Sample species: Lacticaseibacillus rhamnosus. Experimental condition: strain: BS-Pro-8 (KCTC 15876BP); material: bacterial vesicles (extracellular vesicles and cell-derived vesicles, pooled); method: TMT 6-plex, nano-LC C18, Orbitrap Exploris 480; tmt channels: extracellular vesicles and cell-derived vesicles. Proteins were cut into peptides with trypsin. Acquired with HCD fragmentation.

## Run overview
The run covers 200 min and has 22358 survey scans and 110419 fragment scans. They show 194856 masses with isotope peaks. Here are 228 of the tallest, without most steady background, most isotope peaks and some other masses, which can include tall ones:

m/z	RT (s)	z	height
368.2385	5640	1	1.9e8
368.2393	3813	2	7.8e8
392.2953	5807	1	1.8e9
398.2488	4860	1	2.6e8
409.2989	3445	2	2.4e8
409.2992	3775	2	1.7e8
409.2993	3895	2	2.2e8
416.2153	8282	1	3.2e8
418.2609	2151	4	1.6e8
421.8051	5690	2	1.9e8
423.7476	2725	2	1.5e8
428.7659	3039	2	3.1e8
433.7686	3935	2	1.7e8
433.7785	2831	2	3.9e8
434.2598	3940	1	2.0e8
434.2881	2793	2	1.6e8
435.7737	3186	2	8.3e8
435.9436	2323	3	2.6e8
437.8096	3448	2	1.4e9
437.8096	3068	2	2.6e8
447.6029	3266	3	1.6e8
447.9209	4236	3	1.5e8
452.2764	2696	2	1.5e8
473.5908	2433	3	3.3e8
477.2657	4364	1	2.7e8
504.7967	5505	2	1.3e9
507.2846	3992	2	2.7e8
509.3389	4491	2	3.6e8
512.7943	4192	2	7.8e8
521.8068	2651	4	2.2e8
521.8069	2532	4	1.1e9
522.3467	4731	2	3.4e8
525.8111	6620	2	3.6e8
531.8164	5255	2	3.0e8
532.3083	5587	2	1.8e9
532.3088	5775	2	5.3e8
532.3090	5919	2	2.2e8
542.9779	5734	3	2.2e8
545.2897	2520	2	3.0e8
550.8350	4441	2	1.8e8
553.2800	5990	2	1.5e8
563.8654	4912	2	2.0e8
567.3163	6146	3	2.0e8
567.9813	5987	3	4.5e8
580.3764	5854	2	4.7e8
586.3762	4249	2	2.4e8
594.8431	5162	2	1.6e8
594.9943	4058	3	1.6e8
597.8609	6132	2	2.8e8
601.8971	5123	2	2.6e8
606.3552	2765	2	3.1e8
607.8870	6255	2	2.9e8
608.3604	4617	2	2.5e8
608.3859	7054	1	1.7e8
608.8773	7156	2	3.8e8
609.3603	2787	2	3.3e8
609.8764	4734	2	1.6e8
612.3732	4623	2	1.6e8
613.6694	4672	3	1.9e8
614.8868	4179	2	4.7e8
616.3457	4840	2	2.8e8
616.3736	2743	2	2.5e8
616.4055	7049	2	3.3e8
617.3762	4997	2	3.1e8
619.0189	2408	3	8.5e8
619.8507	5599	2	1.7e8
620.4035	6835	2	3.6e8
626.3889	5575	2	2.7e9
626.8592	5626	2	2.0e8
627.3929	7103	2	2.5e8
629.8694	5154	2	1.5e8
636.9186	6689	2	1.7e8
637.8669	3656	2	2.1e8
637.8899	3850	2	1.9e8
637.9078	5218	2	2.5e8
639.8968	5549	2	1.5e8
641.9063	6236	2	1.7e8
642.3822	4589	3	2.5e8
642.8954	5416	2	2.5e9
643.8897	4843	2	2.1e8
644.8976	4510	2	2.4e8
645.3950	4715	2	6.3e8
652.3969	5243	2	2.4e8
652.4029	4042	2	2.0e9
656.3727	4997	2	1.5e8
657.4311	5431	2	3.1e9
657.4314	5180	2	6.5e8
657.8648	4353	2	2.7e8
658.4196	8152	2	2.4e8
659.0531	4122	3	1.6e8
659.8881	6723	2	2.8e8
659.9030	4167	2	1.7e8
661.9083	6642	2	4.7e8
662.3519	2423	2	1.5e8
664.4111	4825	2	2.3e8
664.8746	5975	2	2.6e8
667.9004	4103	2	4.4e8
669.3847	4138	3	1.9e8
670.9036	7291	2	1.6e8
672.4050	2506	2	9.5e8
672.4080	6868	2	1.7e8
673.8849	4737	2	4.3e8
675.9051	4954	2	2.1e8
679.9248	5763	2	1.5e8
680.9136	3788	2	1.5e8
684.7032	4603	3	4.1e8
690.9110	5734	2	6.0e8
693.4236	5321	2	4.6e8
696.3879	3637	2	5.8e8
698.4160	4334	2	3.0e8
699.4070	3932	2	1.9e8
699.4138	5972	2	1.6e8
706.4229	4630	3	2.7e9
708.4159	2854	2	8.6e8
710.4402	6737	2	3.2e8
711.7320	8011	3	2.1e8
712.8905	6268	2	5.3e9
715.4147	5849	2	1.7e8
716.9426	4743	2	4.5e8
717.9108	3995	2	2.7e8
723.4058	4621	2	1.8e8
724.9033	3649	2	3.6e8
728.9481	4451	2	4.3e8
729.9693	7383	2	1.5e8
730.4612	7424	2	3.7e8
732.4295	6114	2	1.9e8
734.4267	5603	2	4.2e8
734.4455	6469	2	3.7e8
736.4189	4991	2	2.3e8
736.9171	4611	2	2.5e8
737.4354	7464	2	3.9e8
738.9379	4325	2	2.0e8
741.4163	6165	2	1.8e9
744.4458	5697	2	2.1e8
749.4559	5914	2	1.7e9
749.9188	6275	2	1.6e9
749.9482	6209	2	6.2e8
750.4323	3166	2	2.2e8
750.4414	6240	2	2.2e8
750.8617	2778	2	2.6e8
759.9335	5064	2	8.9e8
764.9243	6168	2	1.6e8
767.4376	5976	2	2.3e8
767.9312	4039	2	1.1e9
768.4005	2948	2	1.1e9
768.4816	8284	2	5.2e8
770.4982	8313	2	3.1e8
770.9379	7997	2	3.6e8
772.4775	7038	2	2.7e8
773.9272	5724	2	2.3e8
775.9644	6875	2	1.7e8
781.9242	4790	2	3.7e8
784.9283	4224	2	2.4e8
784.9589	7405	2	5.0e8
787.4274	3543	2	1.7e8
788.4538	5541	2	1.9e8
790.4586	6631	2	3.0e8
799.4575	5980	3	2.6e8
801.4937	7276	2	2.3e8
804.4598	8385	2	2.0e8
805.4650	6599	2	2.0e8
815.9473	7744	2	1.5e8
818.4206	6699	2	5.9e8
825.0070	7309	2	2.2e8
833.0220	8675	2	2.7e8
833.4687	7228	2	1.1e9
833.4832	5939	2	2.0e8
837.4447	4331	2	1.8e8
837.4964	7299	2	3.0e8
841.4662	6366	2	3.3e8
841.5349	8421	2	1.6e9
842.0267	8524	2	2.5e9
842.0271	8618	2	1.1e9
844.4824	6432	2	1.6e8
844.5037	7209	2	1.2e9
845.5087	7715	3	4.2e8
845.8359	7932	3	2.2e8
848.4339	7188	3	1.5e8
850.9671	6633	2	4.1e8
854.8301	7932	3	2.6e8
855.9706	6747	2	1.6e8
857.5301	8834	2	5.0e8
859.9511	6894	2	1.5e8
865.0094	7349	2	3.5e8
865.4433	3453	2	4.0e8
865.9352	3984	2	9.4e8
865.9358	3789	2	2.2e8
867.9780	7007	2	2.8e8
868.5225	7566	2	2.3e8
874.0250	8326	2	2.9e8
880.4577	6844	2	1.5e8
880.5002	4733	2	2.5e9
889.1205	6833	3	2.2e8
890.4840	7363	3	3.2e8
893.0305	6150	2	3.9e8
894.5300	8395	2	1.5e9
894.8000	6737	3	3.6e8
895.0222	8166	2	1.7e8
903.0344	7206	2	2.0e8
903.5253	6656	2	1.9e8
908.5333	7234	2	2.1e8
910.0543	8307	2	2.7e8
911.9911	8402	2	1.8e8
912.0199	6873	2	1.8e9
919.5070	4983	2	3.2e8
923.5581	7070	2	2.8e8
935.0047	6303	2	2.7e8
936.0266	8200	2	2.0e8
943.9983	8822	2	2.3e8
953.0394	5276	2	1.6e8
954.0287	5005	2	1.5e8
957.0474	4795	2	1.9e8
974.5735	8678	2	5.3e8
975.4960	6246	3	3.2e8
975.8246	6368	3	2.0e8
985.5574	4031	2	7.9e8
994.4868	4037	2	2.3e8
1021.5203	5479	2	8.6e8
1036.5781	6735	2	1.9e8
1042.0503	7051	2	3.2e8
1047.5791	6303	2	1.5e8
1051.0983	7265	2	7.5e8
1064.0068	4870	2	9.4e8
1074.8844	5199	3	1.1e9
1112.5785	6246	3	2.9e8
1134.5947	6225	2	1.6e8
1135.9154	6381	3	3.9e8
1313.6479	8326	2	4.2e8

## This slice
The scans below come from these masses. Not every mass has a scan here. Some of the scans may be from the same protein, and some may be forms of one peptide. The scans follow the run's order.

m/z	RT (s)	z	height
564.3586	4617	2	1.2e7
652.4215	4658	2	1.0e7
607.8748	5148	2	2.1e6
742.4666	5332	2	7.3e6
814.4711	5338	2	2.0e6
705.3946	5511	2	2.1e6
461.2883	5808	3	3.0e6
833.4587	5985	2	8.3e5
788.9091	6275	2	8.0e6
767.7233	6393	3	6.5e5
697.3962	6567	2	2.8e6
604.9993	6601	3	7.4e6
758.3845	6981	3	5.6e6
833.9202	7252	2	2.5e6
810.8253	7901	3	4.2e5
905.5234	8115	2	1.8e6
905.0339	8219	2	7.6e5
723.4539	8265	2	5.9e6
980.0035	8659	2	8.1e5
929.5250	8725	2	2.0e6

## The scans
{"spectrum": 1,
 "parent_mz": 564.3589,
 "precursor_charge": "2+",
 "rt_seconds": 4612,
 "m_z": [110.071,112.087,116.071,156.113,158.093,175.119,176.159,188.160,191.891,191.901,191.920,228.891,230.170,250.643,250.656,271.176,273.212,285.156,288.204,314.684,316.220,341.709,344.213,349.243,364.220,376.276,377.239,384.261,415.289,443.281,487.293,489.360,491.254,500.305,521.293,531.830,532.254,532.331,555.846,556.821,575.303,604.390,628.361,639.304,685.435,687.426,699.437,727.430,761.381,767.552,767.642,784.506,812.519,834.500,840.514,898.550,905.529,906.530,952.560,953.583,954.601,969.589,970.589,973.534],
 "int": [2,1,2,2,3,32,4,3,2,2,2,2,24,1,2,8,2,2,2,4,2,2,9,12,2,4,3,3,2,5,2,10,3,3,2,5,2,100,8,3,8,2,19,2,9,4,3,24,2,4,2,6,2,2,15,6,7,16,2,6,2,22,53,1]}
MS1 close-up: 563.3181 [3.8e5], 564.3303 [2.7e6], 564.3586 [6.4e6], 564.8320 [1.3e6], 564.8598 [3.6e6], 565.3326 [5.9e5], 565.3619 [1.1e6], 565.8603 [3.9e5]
Peak annotations: y1 +R = 175.119, y2 +L = 288.204, y6 = 685.435, y7 +V = 784.506, b1 +(tmt)-N = 344.213, b2 +V = 443.281, b3 +G = 500.305, b4 +Q = 628.361, b5 +V = 727.430, b6 +I = 840.514, y1-NH3 = 158.093, y2-NH3 = 271.176, y3-NH3 = 384.261, a1 = 316.220, a2 = 415.289, a5 = 699.437, a6 = 812.519, precursor-NH3(2+) = 555.846, int. VGQ = 285.156, Imm-R-NH3 = 112.087, whole tag = 230.170
Top hit: (tmt)-NVGQVILR
Estimated probability: 99%
Lower-ranked matches: none
Source protein: Aldo/keto reductase (E6L36_11260, A0A508YPM9)

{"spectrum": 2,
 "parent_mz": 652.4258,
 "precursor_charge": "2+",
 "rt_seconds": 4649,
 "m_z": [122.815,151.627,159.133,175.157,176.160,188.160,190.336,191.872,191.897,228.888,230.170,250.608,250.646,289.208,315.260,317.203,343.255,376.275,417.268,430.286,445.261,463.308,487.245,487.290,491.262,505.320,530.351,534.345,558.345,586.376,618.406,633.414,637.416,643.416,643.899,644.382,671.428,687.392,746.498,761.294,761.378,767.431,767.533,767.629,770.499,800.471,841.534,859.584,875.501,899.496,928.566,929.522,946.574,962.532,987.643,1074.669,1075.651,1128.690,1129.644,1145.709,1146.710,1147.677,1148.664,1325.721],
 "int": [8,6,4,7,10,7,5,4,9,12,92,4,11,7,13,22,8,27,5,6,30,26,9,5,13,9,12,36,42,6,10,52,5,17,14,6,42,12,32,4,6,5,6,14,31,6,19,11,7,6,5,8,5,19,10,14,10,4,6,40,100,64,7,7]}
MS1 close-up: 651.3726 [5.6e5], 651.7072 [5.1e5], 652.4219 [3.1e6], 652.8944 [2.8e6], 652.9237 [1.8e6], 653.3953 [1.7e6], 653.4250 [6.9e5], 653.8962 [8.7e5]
Peak annotations: y1 +K(tmt) = 376.275, y2 +S = 463.308, y3 +A = 534.345, y4 +V = 633.414, y5 +I = 746.498, y6 +L = 859.584, y7 +Q = 987.643, b1 +(tmt)-S = 317.203, b2 +Q = 445.261, b3 +L = 558.345, b4 +I = 671.428, b5 +V = 770.499, b6 +A = 841.534, b7 +S = 928.566, a1 = 289.208, a2 = 417.268, a3 = 530.351, precursor-H2O(2+) = 643.416, whole tag = 230.170
Top hit: (tmt)-SQLIVASK(tmt)
Estimated probability: 99%
Lower-ranked matches: none
Source protein: Aldo/keto reductase (E6L36_11260, A0A508YPM9)
Likely also present: (tmt)-LSQELEK(tmt) (2+, m/z 652.89): b2 = 430.286, y2 = 505.320, y3 = 618.406, b4 = 687.392, b5 = 800.471, y5 = 875.501, y6 = 962.532

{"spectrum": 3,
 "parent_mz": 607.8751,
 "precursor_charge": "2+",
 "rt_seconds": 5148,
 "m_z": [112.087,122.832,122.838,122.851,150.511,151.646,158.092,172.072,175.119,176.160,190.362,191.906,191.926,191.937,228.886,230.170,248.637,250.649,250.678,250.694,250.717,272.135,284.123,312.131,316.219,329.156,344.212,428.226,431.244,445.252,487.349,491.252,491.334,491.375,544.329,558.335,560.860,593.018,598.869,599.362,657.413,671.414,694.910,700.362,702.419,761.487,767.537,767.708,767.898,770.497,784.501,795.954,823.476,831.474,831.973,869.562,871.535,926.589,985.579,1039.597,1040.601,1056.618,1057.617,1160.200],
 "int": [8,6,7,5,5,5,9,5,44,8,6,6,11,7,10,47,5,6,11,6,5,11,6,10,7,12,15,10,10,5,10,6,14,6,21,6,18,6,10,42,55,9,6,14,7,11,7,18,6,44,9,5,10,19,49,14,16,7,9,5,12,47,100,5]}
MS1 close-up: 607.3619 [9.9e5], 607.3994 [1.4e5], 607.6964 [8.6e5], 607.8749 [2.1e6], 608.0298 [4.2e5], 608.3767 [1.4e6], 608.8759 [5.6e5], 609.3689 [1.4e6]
Peak annotations: y1 +R = 175.119, y4 +VGN = 445.252, y5 +I = 558.335, y6 +L = 671.414, y7 +L = 784.501, y8 +S = 871.535, b1 +(tmt)-N = 344.212, b2 +S = 431.244, b3 +L = 544.329, b4 +L = 657.413, b5 +I = 770.497, b6 +V = 869.562, b7 +G = 926.589, y1-NH3 = 158.092, y2-NH3 = 272.135, y3-NH3 = 329.156, y4-NH3 = 428.226, a1 = 316.219, precursor-H2O(2+) = 598.869, precursor-NH3(2+) = 599.362, Imm-R-NH3 = 112.087, whole tag = 230.170
Top hit: (tmt)-NSLLIVGNR
Estimated probability: 99%
Lower-ranked matches: none
Source protein: CBS domain-containing protein (BWR10_03565, A0A0E3CN07)

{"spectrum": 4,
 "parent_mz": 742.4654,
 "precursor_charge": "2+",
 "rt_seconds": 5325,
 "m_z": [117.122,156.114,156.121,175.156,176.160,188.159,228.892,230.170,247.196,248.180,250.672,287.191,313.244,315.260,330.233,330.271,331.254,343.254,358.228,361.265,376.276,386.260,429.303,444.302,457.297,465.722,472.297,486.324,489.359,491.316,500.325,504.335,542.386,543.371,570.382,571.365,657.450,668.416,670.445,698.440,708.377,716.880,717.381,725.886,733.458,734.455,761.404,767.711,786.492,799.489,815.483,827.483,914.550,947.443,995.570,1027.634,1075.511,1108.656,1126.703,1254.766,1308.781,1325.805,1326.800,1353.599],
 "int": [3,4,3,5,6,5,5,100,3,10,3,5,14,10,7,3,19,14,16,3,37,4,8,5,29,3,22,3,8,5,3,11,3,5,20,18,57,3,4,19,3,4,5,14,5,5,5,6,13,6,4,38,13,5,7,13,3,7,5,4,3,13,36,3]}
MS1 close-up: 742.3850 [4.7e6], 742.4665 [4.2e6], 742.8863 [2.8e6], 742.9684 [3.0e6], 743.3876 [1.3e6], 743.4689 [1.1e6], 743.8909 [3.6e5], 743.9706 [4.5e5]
Peak annotations: y1 +K(tmt) = 376.276, y2 +I = 489.359, y4 +PA = 657.450, y5 +E = 786.492, y6 +Q = 914.550, y7 +L = 1027.634, y8 +V = 1126.703, b1 +(tmt)-G = 287.191, b2 +A = 358.228, b3 +V = 457.297, b4 +L = 570.382, b5 +Q = 698.440, b6 +E = 827.483, b8 +PA = 995.570, b9 +I = 1108.656, y3-H2O = 542.386, y3-NH3 = 543.371, a2 = 330.233, a3 = 429.303, a5 = 670.445, a6 = 799.489, precursor-H2O(2+) = 733.458, whole tag = 230.170
Top hit: (tmt)-GAVLQEPAIK(tmt)
Estimated probability: 99%
Lower-ranked matches: none
Source protein: Aldo/keto reductase (E6L36_11260, A0A508YPM9)

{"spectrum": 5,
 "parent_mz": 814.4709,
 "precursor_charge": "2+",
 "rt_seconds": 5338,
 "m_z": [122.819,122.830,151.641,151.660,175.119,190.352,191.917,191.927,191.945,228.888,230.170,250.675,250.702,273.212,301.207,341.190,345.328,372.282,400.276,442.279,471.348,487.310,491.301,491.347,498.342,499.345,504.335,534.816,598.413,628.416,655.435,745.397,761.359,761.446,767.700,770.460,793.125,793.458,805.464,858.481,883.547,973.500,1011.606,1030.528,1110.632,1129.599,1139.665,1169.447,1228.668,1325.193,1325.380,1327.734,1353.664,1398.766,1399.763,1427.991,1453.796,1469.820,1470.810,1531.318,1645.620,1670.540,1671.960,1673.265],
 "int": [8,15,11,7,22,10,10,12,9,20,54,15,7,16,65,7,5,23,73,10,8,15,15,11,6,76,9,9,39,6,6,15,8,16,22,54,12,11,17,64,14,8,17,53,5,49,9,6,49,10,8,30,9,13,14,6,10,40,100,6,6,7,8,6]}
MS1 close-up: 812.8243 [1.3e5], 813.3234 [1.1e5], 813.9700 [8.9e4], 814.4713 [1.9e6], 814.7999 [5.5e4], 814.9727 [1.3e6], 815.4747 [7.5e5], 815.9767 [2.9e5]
Peak annotations: y1 +R = 175.119, y7 = 745.397, y8 +L = 858.481, y9 +D = 973.500, y10 +G = 1030.528, y11 +V = 1129.599, y12 +V = 1228.668, y13 +V = 1327.734, b1 +(tmt)-A = 301.207, b2 +V = 400.276, b3 +V = 499.345, b4 +V = 598.413, b5 +G = 655.435, b6 +D = 770.460, b7 +L = 883.547, b8 +Q = 1011.606, b10 +GA = 1139.665, a1 = 273.212, a2 = 372.282, a3 = 471.348, precursor-H2O(2+) = 805.464, whole tag = 230.170
Top hit: (tmt)-AVVVGDLQGASQVR
Estimated probability: 99%
Lower-ranked matches: none
Source protein: Probable septum site-determining protein MinC (minC, A0A0E3D0Z0)

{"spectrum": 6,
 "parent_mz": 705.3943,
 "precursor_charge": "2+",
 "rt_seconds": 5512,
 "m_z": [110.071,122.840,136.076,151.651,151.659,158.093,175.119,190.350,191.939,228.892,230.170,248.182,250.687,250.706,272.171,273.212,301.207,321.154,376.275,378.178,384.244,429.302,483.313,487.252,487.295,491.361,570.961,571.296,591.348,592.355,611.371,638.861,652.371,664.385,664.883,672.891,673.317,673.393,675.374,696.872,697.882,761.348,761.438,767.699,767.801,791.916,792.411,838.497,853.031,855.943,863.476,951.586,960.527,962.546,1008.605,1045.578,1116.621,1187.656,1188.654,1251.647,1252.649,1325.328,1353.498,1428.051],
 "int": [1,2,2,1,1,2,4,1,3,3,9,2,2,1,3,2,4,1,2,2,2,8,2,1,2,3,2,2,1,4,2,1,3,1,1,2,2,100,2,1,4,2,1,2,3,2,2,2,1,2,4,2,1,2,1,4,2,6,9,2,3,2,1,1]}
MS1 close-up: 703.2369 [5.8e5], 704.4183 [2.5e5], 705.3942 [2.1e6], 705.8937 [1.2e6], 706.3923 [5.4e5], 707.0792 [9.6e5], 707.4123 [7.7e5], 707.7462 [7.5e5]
Peak annotations: y1 +R = 175.119, y8 = 863.476, y9 +V = 962.546, b1 +(tmt)-A = 301.207, b5 = 675.374, y1-NH3 = 158.093, y2-NH3 = 321.154, y3-NH3 = 378.178, y10-CH4SO = 1045.578, b2-CH4SO = 384.244, b3-CH4SO = 483.313, b5-CH4SO = 611.371, b7-CH4SO = 838.497, b8-CH4SO = 951.586, b9-CH4SO = 1008.605, a1 = 273.212, precursor-CH4SO(2+) = 673.393, precursor-NH3(2+) = 696.872, Imm-Y = 136.076, whole tag = 230.170
Top hit: (tmt)-AM(ox)VGALNLGYR
Estimated probability: 90%
Lower-ranked matches: none
Source protein: Aldo/keto reductase (E6L36_11260, A0A508YPM9)

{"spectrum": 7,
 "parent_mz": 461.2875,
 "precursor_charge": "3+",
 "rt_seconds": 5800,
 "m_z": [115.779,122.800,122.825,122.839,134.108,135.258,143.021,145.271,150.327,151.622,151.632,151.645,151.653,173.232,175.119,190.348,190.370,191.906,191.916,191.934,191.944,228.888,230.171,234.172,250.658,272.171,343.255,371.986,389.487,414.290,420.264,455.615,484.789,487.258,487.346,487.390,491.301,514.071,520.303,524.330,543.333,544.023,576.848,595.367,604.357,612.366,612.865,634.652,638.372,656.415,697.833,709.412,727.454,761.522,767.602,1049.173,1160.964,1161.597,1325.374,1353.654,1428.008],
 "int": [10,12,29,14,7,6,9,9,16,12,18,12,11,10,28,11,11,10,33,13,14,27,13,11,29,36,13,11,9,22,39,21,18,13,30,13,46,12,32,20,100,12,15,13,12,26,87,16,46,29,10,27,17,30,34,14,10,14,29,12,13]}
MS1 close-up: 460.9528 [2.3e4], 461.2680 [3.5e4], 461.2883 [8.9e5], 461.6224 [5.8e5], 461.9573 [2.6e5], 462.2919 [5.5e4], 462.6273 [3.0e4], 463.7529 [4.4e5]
Peak annotations: y1 +R = 175.119, y2 +P = 272.171, y7(2+) = 420.264, y8(2+) +E = 484.789, y9(2+) +A = 520.303, b1 +(tmt)-L = 343.255, b2 +A = 414.290, b3 +E = 543.333, b4 +L = 656.415, b5 +A = 727.454, y4-NH3 = 524.330, y5-NH3 = 638.372, y6-NH3 = 709.412, b9-H2O(2+) = 595.367, precursor-NH3(3+) = 455.615, whole tag = 230.171
Top hit: (tmt)-LAELANLRPR
Estimated probability: 99%
Lower-ranked matches: none
Source protein: Probable septum site-determining protein MinC (minC, A0A0E3D0Z0)

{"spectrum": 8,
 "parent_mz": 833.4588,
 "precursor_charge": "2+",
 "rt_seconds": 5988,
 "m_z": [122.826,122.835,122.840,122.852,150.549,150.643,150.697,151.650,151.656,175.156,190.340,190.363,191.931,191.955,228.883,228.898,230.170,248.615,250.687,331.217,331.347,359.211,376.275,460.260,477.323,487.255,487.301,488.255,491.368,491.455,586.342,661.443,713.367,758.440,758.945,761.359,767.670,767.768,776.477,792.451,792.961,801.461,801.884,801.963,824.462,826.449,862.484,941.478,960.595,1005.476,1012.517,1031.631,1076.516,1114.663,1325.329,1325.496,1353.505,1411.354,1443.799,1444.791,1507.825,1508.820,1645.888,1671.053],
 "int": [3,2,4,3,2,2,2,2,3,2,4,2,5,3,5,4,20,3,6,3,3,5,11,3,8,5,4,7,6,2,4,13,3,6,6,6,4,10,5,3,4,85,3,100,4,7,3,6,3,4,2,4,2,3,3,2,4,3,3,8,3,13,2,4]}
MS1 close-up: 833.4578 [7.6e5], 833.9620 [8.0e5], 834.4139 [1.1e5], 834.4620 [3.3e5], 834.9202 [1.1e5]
Peak annotations: y1 +K(tmt) = 376.275, y2 +T = 477.323, y4 +AL = 661.443, y5 +D = 776.477, y7 +AI = 960.595, y8 +A = 1031.631, b1 +(tmt)-E = 359.211, b2 +E = 488.255, b7 = 1005.476, b8 +A = 1076.516, y9-CH4SO = 1114.663, b5-CH4SO = 713.367, b6-CH4SO = 826.449, b7-CH4SO = 941.478, b8-CH4SO = 1012.517, a1 = 331.217, a2 = 460.260, precursor-CH4SO(2+) = 801.461, precursor-H2O(2+) = 824.462, whole tag = 230.170, precursor-CH4SO(2+) isotope = 801.963
Top hit: (tmt)-EEM(ox)AAIDALTK(tmt)
Estimated probability: 99%
Lower-ranked matches: none
Source protein: Aldo/keto reductase (E6L36_11260, A0A508YPM9)

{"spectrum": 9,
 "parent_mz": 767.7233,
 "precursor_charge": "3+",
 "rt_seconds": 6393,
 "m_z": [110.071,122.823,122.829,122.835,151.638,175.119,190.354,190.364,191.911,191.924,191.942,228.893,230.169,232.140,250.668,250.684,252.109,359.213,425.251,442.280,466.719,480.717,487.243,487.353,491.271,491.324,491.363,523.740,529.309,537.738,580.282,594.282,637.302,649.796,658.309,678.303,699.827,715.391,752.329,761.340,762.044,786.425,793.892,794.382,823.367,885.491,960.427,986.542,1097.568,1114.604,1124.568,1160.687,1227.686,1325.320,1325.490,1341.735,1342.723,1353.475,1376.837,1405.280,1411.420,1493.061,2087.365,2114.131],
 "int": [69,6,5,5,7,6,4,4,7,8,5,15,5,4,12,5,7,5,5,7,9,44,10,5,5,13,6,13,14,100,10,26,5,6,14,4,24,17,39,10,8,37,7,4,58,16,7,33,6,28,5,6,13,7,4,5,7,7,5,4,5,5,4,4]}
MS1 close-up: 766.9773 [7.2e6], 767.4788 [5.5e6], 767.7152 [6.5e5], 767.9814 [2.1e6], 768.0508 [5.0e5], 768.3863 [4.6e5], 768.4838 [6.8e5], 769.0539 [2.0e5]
Peak annotations: y1 +R = 175.119, y2 +G = 232.140, y4 +PL = 442.280, y5 +S = 529.309, y6 +W = 715.391, y7 +A = 786.425, y8 +V = 885.491, y9 +T = 986.542, y10 +Q = 1114.604, y11 +I = 1227.686, y12 +N = 1341.735, b1 +(tmt)-E = 359.213, b3 +YD = 637.302, b4 +D = 752.329, b5 +A = 823.367, b6 +H = 960.427, b6(2+) = 480.717, b7(2+) +N = 537.738, b8(2+) +I = 594.282, b9(2+) +Q = 658.309, b12(2+) +TVA = 793.892, y4-NH3 = 425.251, y10-NH3 = 1097.568, b9-NH3(2+) = 649.796, b10-H2O(2+) = 699.827, precursor-NH3(3+) = 762.044, int. HN = 252.109, Imm-H = 110.071, whole tag = 230.169
Top hit: (tmt)-EYDDAHNIQTVAWSPLGR
Estimated probability: 99%
Lower-ranked matches: none
Source protein: Aldo/keto reductase (E6L36_11260, A0A508YPM9)

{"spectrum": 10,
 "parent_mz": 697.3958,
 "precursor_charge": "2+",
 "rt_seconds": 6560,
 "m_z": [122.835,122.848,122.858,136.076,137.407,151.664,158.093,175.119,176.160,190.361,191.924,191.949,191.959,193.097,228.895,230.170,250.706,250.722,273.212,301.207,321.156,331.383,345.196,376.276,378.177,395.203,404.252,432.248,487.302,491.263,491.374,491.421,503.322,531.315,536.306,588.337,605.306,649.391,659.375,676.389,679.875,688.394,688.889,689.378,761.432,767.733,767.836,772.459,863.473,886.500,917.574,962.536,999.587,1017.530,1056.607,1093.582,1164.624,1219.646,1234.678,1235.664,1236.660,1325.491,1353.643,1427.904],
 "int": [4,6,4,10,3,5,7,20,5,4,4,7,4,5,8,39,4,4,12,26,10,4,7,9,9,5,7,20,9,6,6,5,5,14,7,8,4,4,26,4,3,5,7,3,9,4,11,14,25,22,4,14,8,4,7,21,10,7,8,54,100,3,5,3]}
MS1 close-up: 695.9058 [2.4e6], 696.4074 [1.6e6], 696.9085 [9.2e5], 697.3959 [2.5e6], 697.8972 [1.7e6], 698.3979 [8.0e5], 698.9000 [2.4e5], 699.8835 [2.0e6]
Compared with scan 6, this peptide measures about 16.00 Da lighter. Shared peaks include that scan's b1, y1, y8 and y9. Moved by the same mass: that scan's b5 to 659.375.
Peak annotations: y1 +R = 175.119, y3 +GY = 395.203, y8 = 863.473, y9 +V = 962.536, y10 +M = 1093.582, b1 +(tmt)-A = 301.207, b2 +M = 432.248, b3 +V = 531.315, b4 +G = 588.337, b5 +A = 659.375, b6 +L = 772.459, b7 +N = 886.500, b8 +L = 999.587, b9 +G = 1056.607, y1-NH3 = 158.093, y2-NH3 = 321.156, y3-NH3 = 378.177, y4-NH3 = 491.263, y5-NH3 = 605.306, a1 = 273.212, a2 = 404.252, a3 = 503.322, precursor-H2O(2+) = 688.394, Imm-Y = 136.076, whole tag = 230.170, precursor-H2O(2+) isotope = 688.889
Top hit: (tmt)-AMVGALNLGYR
Estimated probability: 99%
Lower-ranked matches: none
Source protein: Aldo/keto reductase (E6L36_11260, A0A508YPM9)

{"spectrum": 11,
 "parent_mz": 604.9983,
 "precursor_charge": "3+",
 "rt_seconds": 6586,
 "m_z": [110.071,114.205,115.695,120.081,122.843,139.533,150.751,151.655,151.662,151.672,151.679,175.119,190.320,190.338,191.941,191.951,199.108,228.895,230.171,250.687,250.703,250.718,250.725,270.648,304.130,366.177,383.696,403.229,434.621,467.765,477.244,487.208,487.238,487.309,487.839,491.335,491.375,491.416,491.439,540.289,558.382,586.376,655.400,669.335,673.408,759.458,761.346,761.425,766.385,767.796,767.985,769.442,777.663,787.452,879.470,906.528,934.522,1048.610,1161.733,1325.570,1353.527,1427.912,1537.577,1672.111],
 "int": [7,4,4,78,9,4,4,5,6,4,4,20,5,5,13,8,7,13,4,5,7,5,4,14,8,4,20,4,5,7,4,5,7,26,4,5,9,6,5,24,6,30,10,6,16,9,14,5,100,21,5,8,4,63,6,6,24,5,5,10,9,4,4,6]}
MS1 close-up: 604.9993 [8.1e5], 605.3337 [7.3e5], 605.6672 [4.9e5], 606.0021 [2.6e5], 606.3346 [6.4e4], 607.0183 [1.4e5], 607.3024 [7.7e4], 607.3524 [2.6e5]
Peak annotations: y1 +R = 175.119, y3 +ID = 403.229, y4 +H = 540.289, y4(2+) = 270.648, y5 +E = 669.335, y6 +P = 766.385, y6(2+) = 383.696, y7 +L = 879.470, b3 +(tmt)-SIG = 487.309, b4 +V = 586.376, b5 +S = 673.408, b6 +N = 787.452, b7 +F = 934.522, b5-H2O = 655.400, b6-H2O = 769.442, a4 = 558.382, a6 = 759.458, a7 = 906.528, int. HID = 366.177, int. LPEH = 477.244, Imm-H = 110.071, Imm-F = 120.081, whole tag = 230.171
Top hit: (tmt)-SIGVSNFLPEHIDR
Estimated probability: 99%
Lower-ranked matches: none
Source protein: Aldo/keto reductase (E6L36_11260, A0A508YPM9)

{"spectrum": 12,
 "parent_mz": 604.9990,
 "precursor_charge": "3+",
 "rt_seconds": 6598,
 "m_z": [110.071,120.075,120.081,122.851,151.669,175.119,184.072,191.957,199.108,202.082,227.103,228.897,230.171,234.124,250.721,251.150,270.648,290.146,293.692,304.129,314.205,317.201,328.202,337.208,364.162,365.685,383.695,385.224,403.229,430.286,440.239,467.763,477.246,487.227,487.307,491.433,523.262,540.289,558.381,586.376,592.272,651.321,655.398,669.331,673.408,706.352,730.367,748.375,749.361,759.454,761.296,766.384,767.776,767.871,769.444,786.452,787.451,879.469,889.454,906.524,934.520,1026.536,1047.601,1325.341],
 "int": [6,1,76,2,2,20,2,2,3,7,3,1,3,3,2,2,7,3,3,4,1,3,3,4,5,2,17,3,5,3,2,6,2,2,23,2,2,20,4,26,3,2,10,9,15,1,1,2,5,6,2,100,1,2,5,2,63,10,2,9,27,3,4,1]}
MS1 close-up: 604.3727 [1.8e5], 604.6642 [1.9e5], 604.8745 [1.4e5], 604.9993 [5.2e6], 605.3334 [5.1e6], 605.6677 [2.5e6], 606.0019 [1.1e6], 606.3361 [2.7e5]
Same precursor as scan 11 and at about the same time. The peaks in common include scan 11's y1, y3, y4, y4(2+), y5, y6, y6(2+) and y7.
Peak annotations: y1 +R = 175.119, y2 +D = 290.146, y3 +I = 403.229, y4 +H = 540.289, y4(2+) = 270.648, y5 +E = 669.331, y6 +P = 766.384, y6(2+) = 383.695, y7 +L = 879.469, y7(2+) = 440.239, y8 +F = 1026.536, b1 +(tmt)-S = 317.201, b2 +I = 430.286, b3 +G = 487.307, b4 +V = 586.376, b5 +S = 673.408, b6 +N = 787.451, b7 +F = 934.520, b8 +L = 1047.601, y3-H2O = 385.224, y4-NH3 = 523.262, y5-H2O = 651.321, y6-H2O = 748.375, y6-NH3 = 749.361, b5-H2O = 655.398, b6-H2O = 769.444, a4 = 558.381, a6 = 759.454, a7 = 906.524, int. SN-H2O = 184.072, int. PE-CO = 199.108, int. SN = 202.082, int. PE = 227.103, int. HI = 251.150, int. PEH = 364.162, int. LPEH = 477.246, int. PEHID = 592.272, Imm-H = 110.071, Imm-F = 120.081, whole tag = 230.171
Top hit: (tmt)-SIGVSNFLPEHIDR
Estimated probability: 99%
Lower-ranked matches: none
Source protein: Aldo/keto reductase (E6L36_11260, A0A508YPM9)

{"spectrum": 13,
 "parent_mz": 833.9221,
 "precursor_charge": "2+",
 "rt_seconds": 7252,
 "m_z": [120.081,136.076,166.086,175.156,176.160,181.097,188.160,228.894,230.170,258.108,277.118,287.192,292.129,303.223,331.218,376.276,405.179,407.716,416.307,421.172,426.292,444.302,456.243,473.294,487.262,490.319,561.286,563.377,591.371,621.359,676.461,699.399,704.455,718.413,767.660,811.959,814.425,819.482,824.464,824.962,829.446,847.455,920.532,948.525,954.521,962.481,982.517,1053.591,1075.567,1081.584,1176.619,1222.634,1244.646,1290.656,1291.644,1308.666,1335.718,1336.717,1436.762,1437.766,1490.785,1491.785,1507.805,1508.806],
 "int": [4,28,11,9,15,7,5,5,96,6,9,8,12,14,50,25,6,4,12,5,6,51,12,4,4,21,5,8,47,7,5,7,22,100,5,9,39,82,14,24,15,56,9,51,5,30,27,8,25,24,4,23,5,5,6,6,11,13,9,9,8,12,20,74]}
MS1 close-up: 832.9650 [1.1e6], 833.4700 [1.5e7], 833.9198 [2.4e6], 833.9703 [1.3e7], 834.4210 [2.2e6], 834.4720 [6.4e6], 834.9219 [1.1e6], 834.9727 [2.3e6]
Peak annotations: y1 +F = 166.086, b4 = 699.399, b5 +D = 814.425, b7 +PA = 982.517, b8 +V = 1081.584, b9 +Y = 1244.646, y2-H2O = 277.118, y3-H2O = 405.179, a7 = 954.521, a8 = 1053.591, Imm-F = 120.081, Imm-Y = 136.076, whole tag = 230.170
Top hit: (tmt)-LNNQDPAVYQEF
Estimated probability: 90%
Lower-ranked matches: none
Source protein: Aldo/keto reductase (E6L36_11260, A0A508YPM9)
Likely also present: (tmt)-TLFLDEPMNK(tmt) (2+, m/z 833.47): y1 = 376.276, b2 = 444.302, y2 = 490.319, b3 = 591.371, y3 = 621.359, b4 = 704.455, y4 = 718.413, b5 = 819.482, y5 = 847.455, b6 = 948.525, y6 = 962.481, y7 = 1075.567, b8 = 1176.619, y8 = 1222.634, b9 = 1290.656, y9 = 1335.718

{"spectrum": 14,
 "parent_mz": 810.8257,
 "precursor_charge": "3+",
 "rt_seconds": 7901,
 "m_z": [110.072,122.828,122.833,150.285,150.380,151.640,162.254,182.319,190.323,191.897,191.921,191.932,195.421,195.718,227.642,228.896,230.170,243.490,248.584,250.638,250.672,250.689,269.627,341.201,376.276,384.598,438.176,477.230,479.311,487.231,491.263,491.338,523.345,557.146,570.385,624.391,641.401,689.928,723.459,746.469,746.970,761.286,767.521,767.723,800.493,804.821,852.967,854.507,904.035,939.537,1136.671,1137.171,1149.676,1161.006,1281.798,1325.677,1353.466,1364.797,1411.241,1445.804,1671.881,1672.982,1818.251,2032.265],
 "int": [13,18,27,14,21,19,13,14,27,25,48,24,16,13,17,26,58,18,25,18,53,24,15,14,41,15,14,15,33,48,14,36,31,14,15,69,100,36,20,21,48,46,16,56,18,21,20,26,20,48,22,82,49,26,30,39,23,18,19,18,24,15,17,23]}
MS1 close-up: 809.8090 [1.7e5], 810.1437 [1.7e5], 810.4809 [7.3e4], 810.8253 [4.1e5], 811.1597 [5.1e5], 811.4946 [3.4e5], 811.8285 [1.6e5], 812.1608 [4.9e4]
Peak annotations: y1 +K(tmt) = 376.276, y2 +F = 523.345, y3 +T = 624.391, y4 +V = 723.459, y6 +ES = 939.537, y8 +PI = 1149.676, b4(2+) = 479.311, b7 +PLN = 1281.798, b7(2+) = 641.401, b8(2+) +P = 689.928, b9(2+) +I = 746.469, b11(2+) +ES = 854.507, b12(2+) +V = 904.035, precursor-H2O(3+) = 804.821, whole tag = 230.170
Top hit: (tmt)-IEQK(tmt)PLNPIESVTFK(tmt)
Estimated probability: 99%
Lower-ranked matches: none
Source protein: CBS domain-containing protein (BWR10_03565, A0A0E3CN07)

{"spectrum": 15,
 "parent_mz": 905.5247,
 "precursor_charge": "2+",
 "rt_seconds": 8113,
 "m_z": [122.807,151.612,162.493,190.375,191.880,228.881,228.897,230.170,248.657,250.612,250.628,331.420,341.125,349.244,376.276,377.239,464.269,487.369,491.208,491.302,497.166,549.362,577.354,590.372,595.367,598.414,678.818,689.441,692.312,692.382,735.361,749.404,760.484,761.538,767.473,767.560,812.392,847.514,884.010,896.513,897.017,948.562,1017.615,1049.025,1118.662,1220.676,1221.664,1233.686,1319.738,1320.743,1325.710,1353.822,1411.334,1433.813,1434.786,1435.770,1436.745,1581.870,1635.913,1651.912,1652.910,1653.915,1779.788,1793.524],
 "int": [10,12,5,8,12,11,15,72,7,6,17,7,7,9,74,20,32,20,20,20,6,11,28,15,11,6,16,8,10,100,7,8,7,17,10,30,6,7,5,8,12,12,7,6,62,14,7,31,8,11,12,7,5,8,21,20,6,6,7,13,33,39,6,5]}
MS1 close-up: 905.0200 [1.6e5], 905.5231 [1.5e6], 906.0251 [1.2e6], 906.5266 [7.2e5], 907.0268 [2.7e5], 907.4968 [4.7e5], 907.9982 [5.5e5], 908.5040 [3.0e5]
Peak annotations: y1 +K(tmt) = 376.276, y2 +D = 491.302, y3 +V = 590.372, y4 +V = 689.441, y5 +A = 760.484, y6 +S = 847.514, y7 +T = 948.562, y9 +GI = 1118.662, y10 +N(deam) = 1233.686, y12 +SI = 1433.813, b1 +(tmt)-F = 377.239, b2 +S = 464.269, b3 +I = 577.354, b4 +N(deam) = 692.382, b5 +G = 749.404, b10 = 1220.676, b11 +V = 1319.738, b12 +D = 1434.786, a1 = 349.244, a3 = 549.362, precursor-H2O(2+) = 896.513, precursor-NH3(2+) = 897.017, whole tag = 230.170, b11 isotope = 1320.743
Top hit: (tmt)-FSIN(deam)GITSAVVDK(tmt)
Estimated probability: 99%
Lower-ranked matches: none
Source protein: Probable septum site-determining protein MinC (minC, A0A0E3D0Z0)

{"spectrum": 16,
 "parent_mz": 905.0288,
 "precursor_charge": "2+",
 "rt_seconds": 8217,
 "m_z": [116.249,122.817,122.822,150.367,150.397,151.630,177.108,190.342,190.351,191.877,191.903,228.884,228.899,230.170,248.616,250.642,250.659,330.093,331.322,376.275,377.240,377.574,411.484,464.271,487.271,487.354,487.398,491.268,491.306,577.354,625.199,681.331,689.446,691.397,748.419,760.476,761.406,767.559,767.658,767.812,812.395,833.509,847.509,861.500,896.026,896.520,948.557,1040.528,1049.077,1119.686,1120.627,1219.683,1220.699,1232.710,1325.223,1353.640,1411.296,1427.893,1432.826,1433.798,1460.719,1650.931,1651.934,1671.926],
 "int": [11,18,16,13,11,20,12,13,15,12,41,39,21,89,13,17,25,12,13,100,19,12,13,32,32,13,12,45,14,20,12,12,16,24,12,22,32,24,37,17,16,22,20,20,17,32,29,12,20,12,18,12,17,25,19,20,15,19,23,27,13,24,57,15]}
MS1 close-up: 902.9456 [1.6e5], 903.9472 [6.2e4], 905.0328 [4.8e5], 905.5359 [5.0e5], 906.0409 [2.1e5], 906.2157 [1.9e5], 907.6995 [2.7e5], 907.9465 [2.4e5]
Relative to scan 15, this peptide measures about 0.99 Da lighter. Recurring here: scan 15's b2, b3, y1, y2, y4, y5, y6 and y7. Moved by the same mass: that scan's b4 to 691.397, b5 to 748.419, b10 to 1219.683, b12 to 1433.798, y10 to 1232.710.
Peak annotations: y1 +K(tmt) = 376.275, y2 +D = 491.306, y4 +VV = 689.446, y5 +A = 760.476, y6 +S = 847.509, y7 +T = 948.557, y10 +NGI = 1232.710, y12 +SI = 1432.826, b1 +(tmt)-F = 377.240, b2 +S = 464.271, b3 +I = 577.354, b4 +N = 691.397, b5 +G = 748.419, b6 +I = 861.500, b9 +TSA = 1120.627, b10 +V = 1219.683, b12 +VD = 1433.798, a6 = 833.509, precursor-H2O(2+) = 896.026, precursor-NH3(2+) = 896.520, whole tag = 230.170
Top hit: (tmt)-FSINGITSAVVDK(tmt)
Estimated probability: 99%
Lower-ranked matches: none
Source protein: Probable septum site-determining protein MinC (minC, A0A0E3D0Z0)

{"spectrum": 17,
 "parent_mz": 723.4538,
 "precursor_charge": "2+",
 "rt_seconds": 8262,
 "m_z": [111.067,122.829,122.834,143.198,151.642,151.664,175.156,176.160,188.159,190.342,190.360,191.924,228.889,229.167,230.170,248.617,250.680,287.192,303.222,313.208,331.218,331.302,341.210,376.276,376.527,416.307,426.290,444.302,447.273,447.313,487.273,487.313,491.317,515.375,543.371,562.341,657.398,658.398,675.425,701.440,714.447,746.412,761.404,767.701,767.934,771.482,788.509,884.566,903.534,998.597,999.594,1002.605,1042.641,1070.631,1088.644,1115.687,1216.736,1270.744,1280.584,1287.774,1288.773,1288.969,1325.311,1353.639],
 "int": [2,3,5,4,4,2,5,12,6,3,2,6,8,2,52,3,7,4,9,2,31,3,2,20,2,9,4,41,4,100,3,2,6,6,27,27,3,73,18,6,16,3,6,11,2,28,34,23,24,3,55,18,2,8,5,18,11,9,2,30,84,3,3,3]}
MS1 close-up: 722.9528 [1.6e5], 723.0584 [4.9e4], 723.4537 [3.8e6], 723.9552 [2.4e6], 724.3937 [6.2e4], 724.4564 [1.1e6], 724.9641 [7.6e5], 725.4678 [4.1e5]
Peak annotations: y1 +K(tmt) = 376.276, y2 +A = 447.313, y3 +D = 562.341, y4 +I = 675.425, y5 +L = 788.509, y6 +D = 903.534, y7 +V = 1002.605, y8 +L = 1115.687, b1 +(tmt)-T = 331.218, b2 +L = 444.302, b3 +V = 543.371, b4 +D = 658.398, b5 +L = 771.482, b6 +I = 884.566, b7 +D = 999.594, b8 +A = 1070.631, b2-H2O = 426.290, a1 = 303.222, a2 = 416.307, a3 = 515.375, a8 = 1042.641, precursor-H2O(2+) = 714.447, whole tag = 230.170
Top hit: (tmt)-TLVDLIDAK(tmt)
Estimated probability: 99%
Lower-ranked matches: none
Source protein: CBS domain-containing protein (BWR10_03565, A0A0E3CN07)

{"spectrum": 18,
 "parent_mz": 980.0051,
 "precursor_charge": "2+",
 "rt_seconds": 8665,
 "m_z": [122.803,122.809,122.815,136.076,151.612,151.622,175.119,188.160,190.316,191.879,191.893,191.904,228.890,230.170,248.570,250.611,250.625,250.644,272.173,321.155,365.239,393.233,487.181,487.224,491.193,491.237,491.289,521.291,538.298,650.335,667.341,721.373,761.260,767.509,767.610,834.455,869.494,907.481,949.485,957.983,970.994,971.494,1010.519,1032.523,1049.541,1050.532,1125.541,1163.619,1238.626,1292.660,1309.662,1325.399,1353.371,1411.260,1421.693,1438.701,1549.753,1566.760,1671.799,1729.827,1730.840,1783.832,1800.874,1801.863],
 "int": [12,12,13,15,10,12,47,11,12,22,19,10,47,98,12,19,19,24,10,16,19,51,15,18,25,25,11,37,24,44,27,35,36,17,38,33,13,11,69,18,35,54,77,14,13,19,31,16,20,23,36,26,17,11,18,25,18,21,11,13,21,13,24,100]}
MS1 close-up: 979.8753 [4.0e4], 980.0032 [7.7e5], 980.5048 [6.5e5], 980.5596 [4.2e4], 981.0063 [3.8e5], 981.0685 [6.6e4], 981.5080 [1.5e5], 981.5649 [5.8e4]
Peak annotations: y1 +R = 175.119, y4 +SLY = 538.298, y5 +E = 667.341, y8 +TIE = 1010.519, y9 +D = 1125.541, y10 +I = 1238.626, y11 +A = 1309.662, y12 +E = 1438.701, y13 +Q = 1566.760, b1 +(tmt)-Y = 393.233, b2 +Q = 521.291, b3 +E = 650.335, b4 +A = 721.373, b5 +I = 834.455, b6 +D = 949.485, b7 +T = 1050.532, b8 +I = 1163.619, b9 +E = 1292.660, b10 +E = 1421.693, y2-NH3 = 321.155, b7-H2O = 1032.523, a1 = 365.239, precursor-H2O(2+) = 970.994, precursor-NH3(2+) = 971.494, Imm-Y = 136.076, whole tag = 230.170
Top hit: (tmt)-YQEAIDTIEESLYR
Estimated probability: 99%
Lower-ranked matches: none
Source protein: Aldo/keto reductase (E6L36_11260, A0A508YPM9)

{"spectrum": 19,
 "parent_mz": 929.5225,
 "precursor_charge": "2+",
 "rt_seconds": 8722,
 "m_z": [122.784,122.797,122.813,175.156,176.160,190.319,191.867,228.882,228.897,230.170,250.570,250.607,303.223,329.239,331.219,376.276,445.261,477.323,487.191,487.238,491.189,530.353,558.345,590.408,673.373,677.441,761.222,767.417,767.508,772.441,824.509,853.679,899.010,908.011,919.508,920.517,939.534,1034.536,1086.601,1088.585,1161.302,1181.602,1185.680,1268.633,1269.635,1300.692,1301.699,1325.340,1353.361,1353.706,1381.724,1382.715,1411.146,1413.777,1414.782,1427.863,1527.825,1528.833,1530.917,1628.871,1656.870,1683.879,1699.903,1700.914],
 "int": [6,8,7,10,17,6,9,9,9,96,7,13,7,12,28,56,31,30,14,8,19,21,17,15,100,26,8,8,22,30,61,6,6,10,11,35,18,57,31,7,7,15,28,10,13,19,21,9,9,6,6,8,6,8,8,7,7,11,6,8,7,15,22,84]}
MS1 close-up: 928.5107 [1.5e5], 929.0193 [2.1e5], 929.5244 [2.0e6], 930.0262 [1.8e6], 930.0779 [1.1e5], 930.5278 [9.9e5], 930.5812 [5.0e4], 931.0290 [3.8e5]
Peak annotations: y1 +K(tmt) = 376.276, y2 +T = 477.323, y3 +L = 590.408, y4 +S = 677.441, y5 +F = 824.509, y6 +D = 939.534, y7 +F = 1086.601, y8 +V = 1185.680, y9 +D = 1300.692, y10 +L = 1413.777, y11 +N = 1527.825, b1 +(tmt)-T = 331.219, b2 +N = 445.261, b3 +L = 558.345, b4 +D = 673.373, b5 +V = 772.441, b6 +F = 919.508, b7 +D = 1034.536, b8 +F = 1181.602, b9 +S = 1268.633, b10 +L = 1381.724, a1 = 303.223, a3 = 530.353, precursor-H2O(2+) = 920.517, whole tag = 230.170, b9 isotope = 1269.635, y9 isotope = 1301.699, y10 isotope = 1414.782, y11 isotope = 1528.833
Top hit: (tmt)-TNLDVFDFSLTK(tmt)
Estimated probability: 99%
Lower-ranked matches: none
Source protein: Aldo/keto reductase (E6L36_11260, A0A508YPM9)

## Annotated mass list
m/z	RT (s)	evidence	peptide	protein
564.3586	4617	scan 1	(tmt)-NVGQVILR	Aldo/keto reductase (A0A508YPM9)
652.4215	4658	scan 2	(tmt)-SQLIVASK(tmt)	Aldo/keto reductase (A0A508YPM9)
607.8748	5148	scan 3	(tmt)-NSLLIVGNR	CBS domain-containing protein (A0A0E3CN07)
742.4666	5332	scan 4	(tmt)-GAVLQEPAIK(tmt)	Aldo/keto reductase (A0A508YPM9)
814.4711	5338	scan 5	(tmt)-AVVVGDLQGASQVR	minC
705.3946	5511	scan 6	(tmt)-AM(ox)VGALNLGYR	Aldo/keto reductase (A0A508YPM9)
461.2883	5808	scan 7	(tmt)-LAELANLRPR	minC
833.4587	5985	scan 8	(tmt)-EEM(ox)AAIDALTK(tmt)	Aldo/keto reductase (A0A508YPM9)
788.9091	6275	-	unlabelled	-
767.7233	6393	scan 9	(tmt)-EYDDAHNIQTVAWSPLGR	Aldo/keto reductase (A0A508YPM9)
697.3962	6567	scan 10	(tmt)-AMVGALNLGYR	Aldo/keto reductase (A0A508YPM9)
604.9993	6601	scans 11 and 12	(tmt)-SIGVSNFLPEHIDR	Aldo/keto reductase (A0A508YPM9)
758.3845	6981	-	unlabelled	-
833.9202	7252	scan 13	(tmt)-LNNQDPAVYQEF	Aldo/keto reductase (A0A508YPM9)
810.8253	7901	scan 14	(tmt)-IEQK(tmt)PLNPIESVTFK(tmt)	CBS domain-containing protein (A0A0E3CN07)
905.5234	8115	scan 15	(tmt)-FSIN(deam)GITSAVVDK(tmt)	minC
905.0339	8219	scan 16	(tmt)-FSINGITSAVVDK(tmt)	minC
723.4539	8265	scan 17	(tmt)-TLVDLIDAK(tmt)	CBS domain-containing protein (A0A0E3CN07)
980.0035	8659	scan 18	(tmt)-YQEAIDTIEESLYR	Aldo/keto reductase (A0A508YPM9)
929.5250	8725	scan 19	(tmt)-TNLDVFDFSLTK(tmt)	Aldo/keto reductase (A0A508YPM9)

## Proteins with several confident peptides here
- Scans 1, 2, 4, 6, 8, 9, 10, 11, 12, 13, 18 and 19: 10 peptides of Aldo/keto reductase (E6L36_11260, A0A508YPM9). These scans cover residues 29-39, 65-72, 80-93, 132-145, 172-199, 208-215, 236-258 and 263-274 of its 274 residues.
- Scans 3, 14 and 17: 3 peptides of CBS domain-containing protein (BWR10_03565, A0A0E3CN07). These scans cover residues 61-84 and 116-124 of its 437 residues.
- Scans 5, 7, 15 and 16: 3 peptides of Probable septum site-determining protein MinC (minC, A0A0E3D0Z0). These scans cover residues 75-87, 156-169 and 201-210 of its 218 residues.